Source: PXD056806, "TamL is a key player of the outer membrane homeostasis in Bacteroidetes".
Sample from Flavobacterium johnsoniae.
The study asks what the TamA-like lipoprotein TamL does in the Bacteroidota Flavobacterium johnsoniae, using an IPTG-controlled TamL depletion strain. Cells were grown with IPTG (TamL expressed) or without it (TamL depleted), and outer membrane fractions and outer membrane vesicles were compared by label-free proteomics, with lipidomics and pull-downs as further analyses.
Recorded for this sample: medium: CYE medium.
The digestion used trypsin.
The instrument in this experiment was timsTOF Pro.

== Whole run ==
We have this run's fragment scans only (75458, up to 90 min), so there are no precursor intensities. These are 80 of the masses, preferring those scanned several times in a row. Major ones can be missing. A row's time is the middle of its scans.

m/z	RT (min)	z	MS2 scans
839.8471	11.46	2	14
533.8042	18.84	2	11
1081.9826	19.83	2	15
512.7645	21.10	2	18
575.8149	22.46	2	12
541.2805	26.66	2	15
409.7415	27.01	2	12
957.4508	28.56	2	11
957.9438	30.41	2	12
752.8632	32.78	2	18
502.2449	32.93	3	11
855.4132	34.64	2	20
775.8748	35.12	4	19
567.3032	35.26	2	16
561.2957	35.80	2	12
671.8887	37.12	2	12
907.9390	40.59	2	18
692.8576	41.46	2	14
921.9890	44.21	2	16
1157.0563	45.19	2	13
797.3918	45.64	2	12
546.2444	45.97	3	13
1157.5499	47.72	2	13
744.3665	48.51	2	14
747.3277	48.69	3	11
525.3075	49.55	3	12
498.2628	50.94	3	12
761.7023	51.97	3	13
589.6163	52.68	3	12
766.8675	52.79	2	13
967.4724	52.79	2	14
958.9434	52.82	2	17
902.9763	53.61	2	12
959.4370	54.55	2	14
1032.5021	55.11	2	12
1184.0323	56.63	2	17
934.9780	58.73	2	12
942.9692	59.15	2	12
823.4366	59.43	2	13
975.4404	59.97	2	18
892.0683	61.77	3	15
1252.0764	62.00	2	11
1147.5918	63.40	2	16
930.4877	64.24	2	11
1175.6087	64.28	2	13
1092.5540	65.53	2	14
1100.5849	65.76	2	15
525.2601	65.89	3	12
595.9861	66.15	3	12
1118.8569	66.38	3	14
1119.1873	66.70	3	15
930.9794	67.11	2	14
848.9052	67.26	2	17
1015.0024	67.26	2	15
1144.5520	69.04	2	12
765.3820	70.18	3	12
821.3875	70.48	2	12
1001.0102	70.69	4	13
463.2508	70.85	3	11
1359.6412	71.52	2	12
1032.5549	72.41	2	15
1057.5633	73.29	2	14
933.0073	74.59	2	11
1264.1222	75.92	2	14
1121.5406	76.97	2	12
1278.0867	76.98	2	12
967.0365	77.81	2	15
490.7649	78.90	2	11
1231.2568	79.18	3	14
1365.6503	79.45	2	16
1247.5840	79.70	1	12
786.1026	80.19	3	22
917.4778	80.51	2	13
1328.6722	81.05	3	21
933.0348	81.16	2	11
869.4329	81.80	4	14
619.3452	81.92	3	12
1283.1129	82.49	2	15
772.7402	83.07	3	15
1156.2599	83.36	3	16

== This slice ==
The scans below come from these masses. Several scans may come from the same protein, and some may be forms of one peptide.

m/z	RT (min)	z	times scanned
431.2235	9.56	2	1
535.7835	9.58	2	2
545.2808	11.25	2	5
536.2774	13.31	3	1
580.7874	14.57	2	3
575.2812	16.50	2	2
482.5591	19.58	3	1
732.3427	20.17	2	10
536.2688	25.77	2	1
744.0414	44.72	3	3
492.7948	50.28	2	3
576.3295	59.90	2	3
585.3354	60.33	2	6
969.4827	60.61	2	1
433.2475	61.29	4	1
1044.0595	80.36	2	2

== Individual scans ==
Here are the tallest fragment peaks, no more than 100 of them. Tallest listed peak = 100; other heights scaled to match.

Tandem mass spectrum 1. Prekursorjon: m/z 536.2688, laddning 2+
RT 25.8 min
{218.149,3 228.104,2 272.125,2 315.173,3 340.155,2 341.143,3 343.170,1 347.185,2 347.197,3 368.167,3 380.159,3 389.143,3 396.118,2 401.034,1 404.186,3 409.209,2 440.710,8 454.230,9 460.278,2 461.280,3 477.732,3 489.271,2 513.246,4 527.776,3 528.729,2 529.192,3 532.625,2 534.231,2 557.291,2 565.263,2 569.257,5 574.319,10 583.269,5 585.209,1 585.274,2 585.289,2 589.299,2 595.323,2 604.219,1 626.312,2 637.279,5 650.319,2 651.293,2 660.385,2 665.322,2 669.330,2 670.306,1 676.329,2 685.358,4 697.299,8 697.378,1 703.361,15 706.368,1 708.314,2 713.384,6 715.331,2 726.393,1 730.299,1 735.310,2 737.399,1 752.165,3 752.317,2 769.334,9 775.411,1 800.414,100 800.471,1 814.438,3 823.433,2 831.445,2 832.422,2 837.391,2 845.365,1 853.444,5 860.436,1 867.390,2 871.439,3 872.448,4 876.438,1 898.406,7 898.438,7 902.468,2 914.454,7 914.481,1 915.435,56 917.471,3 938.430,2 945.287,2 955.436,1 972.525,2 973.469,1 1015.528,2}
Suggested sequence: GVN[Deamidated]PENLEAK (very strong, 98%)
From: OmpA/MotB domain protein (Fjoh_0697, A5FM39)
Fragment annotation: y2 (218.149), b3 (272.125), internal PEN (341.143), y3 (347.197), internal PENL (454.230), y4 (460.278), y5-NH3 (557.291), y5 (574.319), internal PENLE (583.269), y6-H2O (685.358), y6 (703.361), b7-NH3 (708.314), y7 (800.414), y8-NH3 (898.406), y8 (915.435)

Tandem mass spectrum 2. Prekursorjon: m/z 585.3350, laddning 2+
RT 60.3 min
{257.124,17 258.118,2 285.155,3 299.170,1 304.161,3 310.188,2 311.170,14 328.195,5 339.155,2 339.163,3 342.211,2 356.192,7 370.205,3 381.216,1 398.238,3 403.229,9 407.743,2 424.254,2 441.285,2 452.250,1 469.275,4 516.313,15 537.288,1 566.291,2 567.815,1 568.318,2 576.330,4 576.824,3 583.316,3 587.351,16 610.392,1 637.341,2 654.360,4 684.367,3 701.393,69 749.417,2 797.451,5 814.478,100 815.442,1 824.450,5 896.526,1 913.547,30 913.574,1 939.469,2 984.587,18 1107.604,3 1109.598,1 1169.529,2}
Suggested sequence: ANAVLNALVER (very strong, 99%)
From: OmpA/MotB domain protein (Fjoh_0697, A5FM39)
Fragment annotation: b3 (257.124), internal NAV (285.155), internal LNA (299.170), y2 (304.161), a4 (328.195), b4-NH3 (339.163), b4 (356.192), internal NAVL (398.238), y3 (403.229), y7^2+ (407.743), b5-NH3 (452.250), b5 (469.275), y4 (516.313), b6-NH3 (566.291), precursor-H2O^2+ (576.330), precursor-NH3^2+ (576.824), b6 (583.316), y5 (587.351), b7 (654.360), y6-NH3 (684.367), y6 (701.393), y7-NH3 (797.451), y7 (814.478), y8-NH3 (896.526), y8 (913.547), y9 (984.587)

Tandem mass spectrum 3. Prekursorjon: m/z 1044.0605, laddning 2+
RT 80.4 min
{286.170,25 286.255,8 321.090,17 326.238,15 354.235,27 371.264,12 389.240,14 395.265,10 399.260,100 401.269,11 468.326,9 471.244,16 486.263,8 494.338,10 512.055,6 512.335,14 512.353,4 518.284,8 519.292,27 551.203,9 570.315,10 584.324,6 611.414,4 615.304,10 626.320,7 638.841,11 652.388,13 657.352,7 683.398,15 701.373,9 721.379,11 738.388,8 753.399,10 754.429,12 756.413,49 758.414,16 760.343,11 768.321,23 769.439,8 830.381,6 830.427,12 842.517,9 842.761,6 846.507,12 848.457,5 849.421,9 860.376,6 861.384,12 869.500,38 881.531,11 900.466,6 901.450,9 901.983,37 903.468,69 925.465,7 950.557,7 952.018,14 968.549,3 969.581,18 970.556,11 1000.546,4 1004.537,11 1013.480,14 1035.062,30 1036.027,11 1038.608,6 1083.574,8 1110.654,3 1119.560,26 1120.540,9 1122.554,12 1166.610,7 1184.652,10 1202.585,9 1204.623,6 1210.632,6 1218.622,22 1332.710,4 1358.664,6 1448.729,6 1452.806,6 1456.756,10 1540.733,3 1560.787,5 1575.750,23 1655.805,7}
Suggested sequence: SVVIIEDIVDTGNTIEELK (very strong, 99%)
From: Hypoxanthine phosphoribosyltransferase (Fjoh_0421, A5FMV8)
Fragment annotation: a4 (371.264), y3 (389.240), b4 (399.260), internal IIED (471.244), b5-H2O (494.338), b5 (512.353), y4 (518.284), y12-H2O^2+ (657.352), b7 (756.413), b8 (869.500), y8 (903.468), b9-H2O (950.557), b9 (968.549), y18^2+ (1000.546), y9 (1004.537), precursor-H2O^2+ (1035.062), b10 (1083.574), y10 (1119.560), b11-H2O (1166.610), b11 (1184.652), y11 (1218.622), b14 (1456.756), y14 (1575.750)

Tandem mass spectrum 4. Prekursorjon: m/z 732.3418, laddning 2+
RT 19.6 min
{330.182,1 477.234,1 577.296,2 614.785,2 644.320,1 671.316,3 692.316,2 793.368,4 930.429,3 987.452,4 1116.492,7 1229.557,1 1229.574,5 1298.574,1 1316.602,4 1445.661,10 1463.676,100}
Suggested sequence: FSIEGHTDNTGSAK (very strong, 99%)
From: OmpA/MotB domain protein (Fjoh_0697, A5FM39)
Fragment annotation: b3-H2O (330.182), b4 (477.234), y6 (577.296), b6 (671.316), y7 (692.316), y8 (793.368), y9 (930.429), y10 (987.452), y11 (1116.492), y12 (1229.574), y13 (1316.602), precursor (1463.676)

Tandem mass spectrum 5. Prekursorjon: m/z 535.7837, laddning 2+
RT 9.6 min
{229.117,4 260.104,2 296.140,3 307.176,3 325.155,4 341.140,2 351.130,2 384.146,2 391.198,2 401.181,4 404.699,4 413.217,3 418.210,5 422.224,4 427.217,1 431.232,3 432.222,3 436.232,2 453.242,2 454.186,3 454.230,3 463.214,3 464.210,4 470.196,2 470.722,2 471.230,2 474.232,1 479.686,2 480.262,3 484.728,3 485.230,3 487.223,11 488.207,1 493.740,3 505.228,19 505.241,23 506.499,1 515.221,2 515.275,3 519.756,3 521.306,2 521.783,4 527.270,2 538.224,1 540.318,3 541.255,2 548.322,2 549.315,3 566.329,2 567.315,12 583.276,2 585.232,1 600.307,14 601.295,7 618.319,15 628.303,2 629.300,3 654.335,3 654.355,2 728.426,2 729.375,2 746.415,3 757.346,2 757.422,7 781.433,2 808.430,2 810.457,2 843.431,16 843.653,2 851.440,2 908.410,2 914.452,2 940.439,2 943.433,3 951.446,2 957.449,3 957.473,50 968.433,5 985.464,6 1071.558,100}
Suggested sequence: IND[Dehydrated]KLSQDR (strong, 90%)
From: OmpA/MotB domain protein (Fjoh_0697, A5FM39)
Fragment annotation: b3 (325.155), y3-NH3 (401.181), y7-H2O^2+ (413.217), y3 (418.210), y7^2+ (422.224), b4 (453.242), y8-NH3^2+ (470.722), y4-H2O (487.223), y4-NH3 (488.207), y4 (505.241), precursor-NH3^2+ (527.270), b5-H2O (548.322), b5 (566.329), y5-H2O (600.307), y5-NH3 (601.295), y5 (618.319), y6-NH3 (729.375), y6 (746.415), b7 (781.433), y7 (843.431), y8-NH3 (940.439), y8 (957.473)

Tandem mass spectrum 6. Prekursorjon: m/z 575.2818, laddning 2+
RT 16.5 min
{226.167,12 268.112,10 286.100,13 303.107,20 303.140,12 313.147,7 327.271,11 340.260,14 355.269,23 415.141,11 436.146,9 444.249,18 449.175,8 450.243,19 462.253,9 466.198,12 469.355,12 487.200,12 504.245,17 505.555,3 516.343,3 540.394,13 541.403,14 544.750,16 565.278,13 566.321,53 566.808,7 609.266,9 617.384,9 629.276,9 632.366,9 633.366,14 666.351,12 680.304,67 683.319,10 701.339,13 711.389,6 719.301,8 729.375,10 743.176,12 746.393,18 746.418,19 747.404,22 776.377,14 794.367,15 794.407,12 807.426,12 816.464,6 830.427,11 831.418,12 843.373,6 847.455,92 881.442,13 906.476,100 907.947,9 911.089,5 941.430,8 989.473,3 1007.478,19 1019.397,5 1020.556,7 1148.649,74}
Suggested sequence: AAC[Carbamidomethyl]TNGIESVK (very strong, 99%)
From: DUF1508 domain-containing protein (Fjoh_4207, A5FC54)
Fragment annotation: b3 (303.107), y4-H2O (444.249), y4 (462.253), y9^2+ (504.245), y6 (632.366), y7-NH3 (729.375), y7 (746.393), y8-NH3 (830.427), y8 (847.455), y9-H2O (989.473), y9 (1007.478)

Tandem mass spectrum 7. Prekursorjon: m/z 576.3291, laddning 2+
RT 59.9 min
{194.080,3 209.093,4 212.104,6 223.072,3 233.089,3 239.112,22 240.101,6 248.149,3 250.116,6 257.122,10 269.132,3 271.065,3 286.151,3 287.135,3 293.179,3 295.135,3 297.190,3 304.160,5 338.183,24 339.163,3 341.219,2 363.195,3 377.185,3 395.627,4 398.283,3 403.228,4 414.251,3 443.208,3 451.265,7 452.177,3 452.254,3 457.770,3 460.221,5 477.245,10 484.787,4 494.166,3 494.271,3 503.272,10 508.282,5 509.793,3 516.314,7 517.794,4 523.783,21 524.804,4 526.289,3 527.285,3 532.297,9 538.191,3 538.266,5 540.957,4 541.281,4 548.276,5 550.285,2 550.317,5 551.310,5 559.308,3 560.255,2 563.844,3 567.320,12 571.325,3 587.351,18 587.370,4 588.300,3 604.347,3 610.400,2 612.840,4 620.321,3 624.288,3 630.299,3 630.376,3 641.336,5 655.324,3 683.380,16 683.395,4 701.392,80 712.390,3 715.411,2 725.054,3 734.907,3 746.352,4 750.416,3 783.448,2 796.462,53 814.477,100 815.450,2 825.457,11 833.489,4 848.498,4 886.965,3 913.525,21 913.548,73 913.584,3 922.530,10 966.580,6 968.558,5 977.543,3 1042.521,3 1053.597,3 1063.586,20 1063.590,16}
Suggested sequence: unassigned

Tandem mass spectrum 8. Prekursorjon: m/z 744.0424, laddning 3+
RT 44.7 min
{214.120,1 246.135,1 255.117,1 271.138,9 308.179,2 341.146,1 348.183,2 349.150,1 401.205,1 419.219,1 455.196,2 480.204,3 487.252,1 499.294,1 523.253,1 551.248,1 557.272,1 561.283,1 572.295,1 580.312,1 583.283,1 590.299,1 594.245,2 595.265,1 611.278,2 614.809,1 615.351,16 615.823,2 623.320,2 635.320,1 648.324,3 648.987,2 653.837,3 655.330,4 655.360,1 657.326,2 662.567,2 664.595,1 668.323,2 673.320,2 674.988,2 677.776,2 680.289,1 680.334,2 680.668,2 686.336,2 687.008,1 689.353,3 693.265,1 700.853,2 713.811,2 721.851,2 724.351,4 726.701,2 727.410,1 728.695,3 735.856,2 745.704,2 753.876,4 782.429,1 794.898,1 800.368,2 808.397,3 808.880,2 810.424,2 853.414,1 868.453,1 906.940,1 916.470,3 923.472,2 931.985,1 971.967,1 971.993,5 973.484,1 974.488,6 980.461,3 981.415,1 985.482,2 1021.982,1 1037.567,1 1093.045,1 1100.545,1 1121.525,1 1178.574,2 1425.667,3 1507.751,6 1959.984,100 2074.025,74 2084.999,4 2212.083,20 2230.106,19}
Suggested sequence: GVNPENLEAKGFGSSQPVASNK (very strong, 99%)
From: OmpA/MotB domain protein (Fjoh_0697, A5FM39)
Fragment annotation: internal VN (214.120), b3 (271.138), y6^2+ (308.179), internal NPE (341.146), y3 (348.183), internal GFGS (349.150), y4 (419.219), b5-NH3 (480.204), y11^2+ (561.283), a6 (583.283), b6-NH3 (594.245), b6 (611.278), y6 (615.351), b13-H2O^2+ (648.324), y13^2+ (653.837), b13^2+ (657.326), y14^2+ (689.353), b14^2+ (700.853), b7 (724.351), b15-NH3^2+ (735.856), y15^2+ (753.876), b16^2+ (808.397), y16^2+ (810.424), b8 (853.414), y19-NH3^2+ (971.967), y10 (974.488), b20^2+ (985.482), y12 (1178.574), y19 (1959.984), y20 (2074.025), precursor (2230.106)

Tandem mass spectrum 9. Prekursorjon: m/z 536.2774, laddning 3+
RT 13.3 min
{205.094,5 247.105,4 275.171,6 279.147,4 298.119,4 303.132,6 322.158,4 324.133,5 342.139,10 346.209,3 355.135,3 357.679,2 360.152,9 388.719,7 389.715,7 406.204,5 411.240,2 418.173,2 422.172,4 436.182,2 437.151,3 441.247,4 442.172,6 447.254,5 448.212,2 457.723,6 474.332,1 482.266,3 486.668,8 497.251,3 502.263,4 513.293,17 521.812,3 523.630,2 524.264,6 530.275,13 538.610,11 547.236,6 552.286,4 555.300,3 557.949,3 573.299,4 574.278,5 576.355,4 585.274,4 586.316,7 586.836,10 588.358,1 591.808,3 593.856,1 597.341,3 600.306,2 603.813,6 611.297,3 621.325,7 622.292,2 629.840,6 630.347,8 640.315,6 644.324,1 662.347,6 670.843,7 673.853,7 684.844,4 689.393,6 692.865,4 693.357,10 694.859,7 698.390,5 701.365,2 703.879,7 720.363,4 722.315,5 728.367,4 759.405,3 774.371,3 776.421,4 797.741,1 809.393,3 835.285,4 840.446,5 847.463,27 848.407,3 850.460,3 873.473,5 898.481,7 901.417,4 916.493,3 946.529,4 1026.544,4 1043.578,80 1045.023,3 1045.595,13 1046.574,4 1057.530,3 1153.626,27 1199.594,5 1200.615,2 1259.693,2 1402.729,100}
Suggested sequence: GFGSSQPVASNKTAAGK (very strong, 99%)
From: OmpA/MotB domain protein (Fjoh_0697, A5FM39)
Fragment annotation: b2 (205.094), y3 (275.171), internal SSQ (303.132), y4 (346.209), internal GSSQ (360.152), y8^2+ (388.719), b5-H2O (418.173), b5 (436.182), y5 (447.254), y11-H2O^2+ (513.293), precursor-H2O^3+ (530.275), y12^2+ (586.316), y13-NH3^2+ (621.325), y13^2+ (629.840), y13^2+ isotope (630.347), y7 (689.393), y15-H2O^2+ (692.865), y8-NH3 (759.405), y8 (776.421), y9 (847.463), b10-NH3 (901.417), y10 (946.529), y11-NH3 (1026.544), y11 (1043.578), y12-H2O (1153.626), y15 (1402.729)

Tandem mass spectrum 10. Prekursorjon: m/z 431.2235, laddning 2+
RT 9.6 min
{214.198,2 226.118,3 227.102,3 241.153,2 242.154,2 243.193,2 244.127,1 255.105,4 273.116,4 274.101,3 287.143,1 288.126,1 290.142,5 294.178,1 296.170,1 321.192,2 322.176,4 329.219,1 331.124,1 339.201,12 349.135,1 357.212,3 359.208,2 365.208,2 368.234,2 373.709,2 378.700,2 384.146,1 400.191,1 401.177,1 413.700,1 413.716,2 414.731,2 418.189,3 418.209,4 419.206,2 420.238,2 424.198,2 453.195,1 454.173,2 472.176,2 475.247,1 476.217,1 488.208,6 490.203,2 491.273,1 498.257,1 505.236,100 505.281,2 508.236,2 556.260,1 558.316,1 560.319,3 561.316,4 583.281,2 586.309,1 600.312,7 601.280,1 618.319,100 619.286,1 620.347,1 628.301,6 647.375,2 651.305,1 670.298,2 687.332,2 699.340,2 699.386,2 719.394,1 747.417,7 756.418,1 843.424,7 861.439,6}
Relative to scan 5, this peptide measures about 209.12 Da lighter. Recurring here: scan 5's y3, y4 and y5. Shifted by that mass: scan 5's b4 to 244.127 (b2 here), b5 to 357.212 (b3 here).
Suggested sequence: DKLSQDR (very strong, 99%)
From: OmpA/MotB domain protein (Fjoh_0697, A5FM39)
Fragment annotation: b2-H2O (226.118), b2-NH3 (227.102), b2 (244.127), y2-NH3 (273.116), y2 (290.142), a3 (329.219), internal SQD (331.124), b3-H2O (339.201), b3 (357.212), y6^2+ (373.709), y3-H2O (400.191), y3-NH3 (401.177), y3 (418.209), y4-NH3 (488.208), y4 (505.236), y5-H2O (600.312), y5 (618.319), b6-NH3 (670.298), b6 (687.332), precursor (861.439)

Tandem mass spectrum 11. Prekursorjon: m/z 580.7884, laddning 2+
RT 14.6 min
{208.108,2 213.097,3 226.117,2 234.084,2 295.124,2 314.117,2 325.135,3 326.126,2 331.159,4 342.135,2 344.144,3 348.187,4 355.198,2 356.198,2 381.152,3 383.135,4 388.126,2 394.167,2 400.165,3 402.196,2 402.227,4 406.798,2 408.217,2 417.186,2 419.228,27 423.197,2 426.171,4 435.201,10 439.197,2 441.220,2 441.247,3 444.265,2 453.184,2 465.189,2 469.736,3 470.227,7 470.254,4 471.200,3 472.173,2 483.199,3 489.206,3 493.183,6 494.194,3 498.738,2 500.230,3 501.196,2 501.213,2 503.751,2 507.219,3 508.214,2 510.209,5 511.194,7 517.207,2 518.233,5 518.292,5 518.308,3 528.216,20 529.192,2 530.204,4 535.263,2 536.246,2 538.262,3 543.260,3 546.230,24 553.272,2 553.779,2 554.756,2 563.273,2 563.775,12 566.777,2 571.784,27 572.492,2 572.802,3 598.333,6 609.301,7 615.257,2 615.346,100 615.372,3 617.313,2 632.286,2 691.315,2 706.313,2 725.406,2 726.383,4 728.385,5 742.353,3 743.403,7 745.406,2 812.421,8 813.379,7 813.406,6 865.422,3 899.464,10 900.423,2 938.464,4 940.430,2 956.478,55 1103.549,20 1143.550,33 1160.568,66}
Compared with scan 8, this peptide measures about 1069.54 Da lighter. Shared peaks include scan 8's y3, y4 and y6.
Suggested sequence: GFGSS[Dehydrated]QPVASNK (weak, 60%); alternatively GFGS[Dehydrated]SQPVASNK (very weak, 30%)
The site of the modification is ambiguous.
From: OmpA/MotB domain protein (Fjoh_0697, A5FM39)
Fragment annotation, assuming the first: internal QP (226.117), y3-NH3 (331.159), y3 (348.187), internal PVAS (355.198), b5-H2O (400.165), y4-NH3 (402.196), y4 (419.228), y9-H2O^2+ (441.220), y10-H2O^2+ (469.736), y10-NH3^2+ (470.227), a6 (518.233), y5 (518.292), b6-H2O (528.216), b6 (546.230), precursor-H2O^2+ (571.784), y6 (615.346), y7-NH3 (726.383), b8 (742.353), y7 (743.403), y8 (812.421), b9 (813.379), y9 (899.464), b10 (900.423), y10-H2O (938.464), y10 (956.478), y11 (1103.549), precursor (1160.568)

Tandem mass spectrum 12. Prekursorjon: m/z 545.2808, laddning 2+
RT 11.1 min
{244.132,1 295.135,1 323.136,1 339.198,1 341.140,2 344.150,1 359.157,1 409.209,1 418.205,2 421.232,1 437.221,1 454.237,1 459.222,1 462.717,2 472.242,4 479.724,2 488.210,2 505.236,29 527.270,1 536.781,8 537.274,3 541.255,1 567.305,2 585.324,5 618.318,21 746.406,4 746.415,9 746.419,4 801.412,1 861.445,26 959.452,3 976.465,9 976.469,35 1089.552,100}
Against scan 5, the neutral mass is about 18.99 Da heavier. Shared peaks include that scan's y3, y4, y5 and y6. Shifted by that mass: scan 5's b4 to 472.242, b5 to 585.324, y8 to 976.469.
Suggested sequence: IN[Deamidated]DKLSQDR (very strong, 99%)
From: OmpA/MotB domain protein (Fjoh_0697, A5FM39)
Fragment annotation: internal N[Deamidated]DK (359.157), y3 (418.205), b4 (472.242), y4-NH3 (488.210), y4 (505.236), b5 (585.324), y5 (618.318), y6 (746.415), y7 (861.445), y8-NH3 (959.452), y8 (976.469), precursor (1089.552)

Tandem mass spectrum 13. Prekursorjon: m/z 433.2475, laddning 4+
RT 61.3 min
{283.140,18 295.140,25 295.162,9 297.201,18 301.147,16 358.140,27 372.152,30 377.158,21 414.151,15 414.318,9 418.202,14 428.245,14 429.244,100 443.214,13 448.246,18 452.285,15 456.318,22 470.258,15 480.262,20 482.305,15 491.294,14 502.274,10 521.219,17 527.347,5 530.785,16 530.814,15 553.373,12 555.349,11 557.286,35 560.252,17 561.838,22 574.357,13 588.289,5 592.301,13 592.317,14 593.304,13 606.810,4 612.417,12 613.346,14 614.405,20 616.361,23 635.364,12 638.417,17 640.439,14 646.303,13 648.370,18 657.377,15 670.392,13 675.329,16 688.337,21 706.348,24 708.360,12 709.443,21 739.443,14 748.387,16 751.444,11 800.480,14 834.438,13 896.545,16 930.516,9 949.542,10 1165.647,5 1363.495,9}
Suggested sequence: LDAIKEILKNYPNAK (strong, 90%)
From: OmpA/MotB domain protein (Fjoh_0697, A5FM39)
Fragment annotation: y4 (429.244), y9^2+ (530.814), y5 (592.301), y6 (706.348), y13^2+ (751.444), y7 (834.438), b8 (896.545), y8-NH3 (930.516)

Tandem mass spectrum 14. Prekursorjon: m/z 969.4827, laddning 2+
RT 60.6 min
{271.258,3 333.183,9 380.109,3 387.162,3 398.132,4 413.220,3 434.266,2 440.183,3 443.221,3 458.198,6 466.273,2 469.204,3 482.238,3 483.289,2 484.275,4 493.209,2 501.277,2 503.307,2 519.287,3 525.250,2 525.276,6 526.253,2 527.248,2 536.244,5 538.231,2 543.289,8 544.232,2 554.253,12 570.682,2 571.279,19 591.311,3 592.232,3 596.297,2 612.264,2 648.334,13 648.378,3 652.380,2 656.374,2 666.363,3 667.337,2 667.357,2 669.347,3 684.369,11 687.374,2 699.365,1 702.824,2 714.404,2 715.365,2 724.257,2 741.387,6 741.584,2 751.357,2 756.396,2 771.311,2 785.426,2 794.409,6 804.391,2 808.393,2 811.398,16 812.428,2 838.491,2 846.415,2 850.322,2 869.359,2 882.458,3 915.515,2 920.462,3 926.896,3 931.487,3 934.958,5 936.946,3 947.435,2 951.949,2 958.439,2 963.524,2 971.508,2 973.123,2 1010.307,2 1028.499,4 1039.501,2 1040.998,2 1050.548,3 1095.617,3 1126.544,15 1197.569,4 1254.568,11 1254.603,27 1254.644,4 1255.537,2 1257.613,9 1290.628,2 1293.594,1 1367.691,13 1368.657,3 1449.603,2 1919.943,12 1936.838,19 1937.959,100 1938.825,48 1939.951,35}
Suggested sequence: ASNGQIIGASEVYESVSAR (very strong, 99%)
From: DUF1508 domain-containing protein (Fjoh_4207, A5FC54)
Fragment annotation: y3 (333.183), internal SNGQ (387.162), b5-H2O (440.183), b5 (458.198), y5-H2O (501.277), y5 (519.287), a6 (543.289), b6-NH3 (554.253), b6 (571.279), y6 (648.334), a7 (656.374), b7-H2O (666.363), b7-NH3 (667.337), b7 (684.369), b8 (741.387), b9-H2O (794.409), y7 (811.398), b9 (812.428), b11 (1028.499), y9 (1039.501), y10 (1126.544), y11 (1197.569), y12 (1254.603), b13 (1290.628), y13 (1367.691), precursor (1937.959)

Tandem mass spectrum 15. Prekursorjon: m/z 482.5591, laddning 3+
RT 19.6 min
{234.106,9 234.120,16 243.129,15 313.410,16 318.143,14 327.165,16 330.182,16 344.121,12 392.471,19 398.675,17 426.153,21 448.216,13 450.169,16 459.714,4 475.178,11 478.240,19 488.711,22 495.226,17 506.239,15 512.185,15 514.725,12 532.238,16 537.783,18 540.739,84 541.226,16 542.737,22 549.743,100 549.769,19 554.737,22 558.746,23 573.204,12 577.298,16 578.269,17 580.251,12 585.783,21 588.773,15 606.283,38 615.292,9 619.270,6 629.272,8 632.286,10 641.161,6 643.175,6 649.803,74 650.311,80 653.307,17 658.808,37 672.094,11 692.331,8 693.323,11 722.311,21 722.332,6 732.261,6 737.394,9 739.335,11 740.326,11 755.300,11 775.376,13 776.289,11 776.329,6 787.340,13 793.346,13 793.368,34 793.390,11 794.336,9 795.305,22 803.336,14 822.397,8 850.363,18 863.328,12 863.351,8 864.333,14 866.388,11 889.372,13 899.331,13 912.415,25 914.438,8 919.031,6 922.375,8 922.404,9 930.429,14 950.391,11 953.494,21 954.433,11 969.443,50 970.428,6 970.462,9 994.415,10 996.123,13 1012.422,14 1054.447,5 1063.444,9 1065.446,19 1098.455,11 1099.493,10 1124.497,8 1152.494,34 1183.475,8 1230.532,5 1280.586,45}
Compared with scan 4, the neutral mass is about 18.01 Da lighter. Recurring here: scan 4's y6, y7, y8 and y9. Shifted by that mass: that scan's b6 to 653.307.
Suggested sequence: FSIE[Dehydrated]GHTDNTGSAK (weak, 60%); alternatively FS[Dehydrated]IEGHTDNTGSAK (very weak, 15%)
The site of the modification is ambiguous.
From: OmpA/MotB domain protein (Fjoh_0697, A5FM39), if the peptide is right
Fragment annotation, assuming the first: b3-H2O (330.182), y11-H2O^2+ (540.739), y11-NH3^2+ (541.226), b10^2+ (542.737), y11^2+ (549.743), y6 (577.298), y12^2+ (606.283), y13^2+ (649.803), b6 (653.307), y7 (692.331), y8-NH3 (776.329), y8 (793.368), y9-H2O (912.415), y9 (930.429), y10-H2O (969.443), y10-NH3 (970.428), y13-H2O (1280.586)

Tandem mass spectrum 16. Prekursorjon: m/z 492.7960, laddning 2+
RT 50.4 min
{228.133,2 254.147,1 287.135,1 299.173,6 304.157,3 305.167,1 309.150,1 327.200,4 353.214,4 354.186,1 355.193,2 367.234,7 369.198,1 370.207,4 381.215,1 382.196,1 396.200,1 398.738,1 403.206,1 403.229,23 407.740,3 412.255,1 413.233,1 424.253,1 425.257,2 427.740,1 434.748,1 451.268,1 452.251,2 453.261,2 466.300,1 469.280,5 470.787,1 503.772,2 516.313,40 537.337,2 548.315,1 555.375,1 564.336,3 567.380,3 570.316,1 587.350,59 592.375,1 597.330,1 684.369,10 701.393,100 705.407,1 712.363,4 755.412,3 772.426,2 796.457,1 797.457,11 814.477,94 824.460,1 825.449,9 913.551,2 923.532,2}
Compared with scan 2, this peptide measures about 185.08 Da lighter. Shared peaks include scan 2's y2, y3, y4, y5, y6, y7, y7^2+ and y8. Moved by the same mass: that scan's b7 to 469.280 (b5 here).
Suggested sequence: AVLNALVER (very strong, 99%)
From: OmpA/MotB domain protein (Fjoh_0697, A5FM39)
Fragment annotation: internal LN (228.133), y2-NH3 (287.135), internal LNA (299.173), y2 (304.157), internal VLN (327.200), b4-NH3 (381.215), y7-H2O^2+ (398.738), y3 (403.229), y7^2+ (407.740), internal LNAL (412.255), b5-H2O (451.268), b5-NH3 (452.251), b5 (469.280), y4 (516.313), y5 (587.350), y6-NH3 (684.369), y6 (701.393), y7-NH3 (797.457), y7 (814.477), y8 (913.551)

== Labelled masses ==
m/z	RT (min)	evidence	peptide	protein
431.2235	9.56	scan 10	DKLSQDR	OmpA/MotB domain protein (A5FM39)
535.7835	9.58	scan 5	IND[Dehydrated]KLSQDR	OmpA/MotB domain protein (A5FM39)
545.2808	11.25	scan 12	IN[Deamidated]DKLSQDR	OmpA/MotB domain protein (A5FM39)
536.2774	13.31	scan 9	GFGSSQPVASNKTAAGK	OmpA/MotB domain protein (A5FM39)
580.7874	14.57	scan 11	GFGSS[Dehydrated]QPVASNK (site uncertain)	OmpA/MotB domain protein (A5FM39)
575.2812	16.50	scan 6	AAC[Carbamidomethyl]TNGIESVK	DUF1508 domain-containing protein (A5FC54)
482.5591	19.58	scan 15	FSIE[Dehydrated]GHTDNTGSAK (uncertain)	OmpA/MotB domain protein (A5FM39), if the peptide is right
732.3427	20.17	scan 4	FSIEGHTDNTGSAK	OmpA/MotB domain protein (A5FM39)
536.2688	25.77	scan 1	GVN[Deamidated]PENLEAK	OmpA/MotB domain protein (A5FM39)
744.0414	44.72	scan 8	GVNPENLEAKGFGSSQPVASNK	OmpA/MotB domain protein (A5FM39)
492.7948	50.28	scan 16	AVLNALVER	OmpA/MotB domain protein (A5FM39)
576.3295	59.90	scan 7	unassigned	-
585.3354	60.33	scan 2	ANAVLNALVER	OmpA/MotB domain protein (A5FM39)
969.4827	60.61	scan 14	ASNGQIIGASEVYESVSAR	DUF1508 domain-containing protein (A5FC54)
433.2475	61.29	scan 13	LDAIKEILKNYPNAK	OmpA/MotB domain protein (A5FM39)
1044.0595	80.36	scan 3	SVVIIEDIVDTGNTIEELK	Hypoxanthine phosphoribosyltransferase (A5FMV8)

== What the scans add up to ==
- Scans 1, 2, 4, 5, 8, 9, 10, 11, 12, 13 and 16: 10 peptides of OmpA/MotB domain protein (Fjoh_0697, A5FM39). These scans cover residues 393-468 of its 487 residues. Scan 15 may belong here too.
- Scans 6 and 14: 2 peptides of DUF1508 domain-containing protein (Fjoh_4207, A5FC54). These scans cover residues 36-46 and 71-89 of its 110 residues.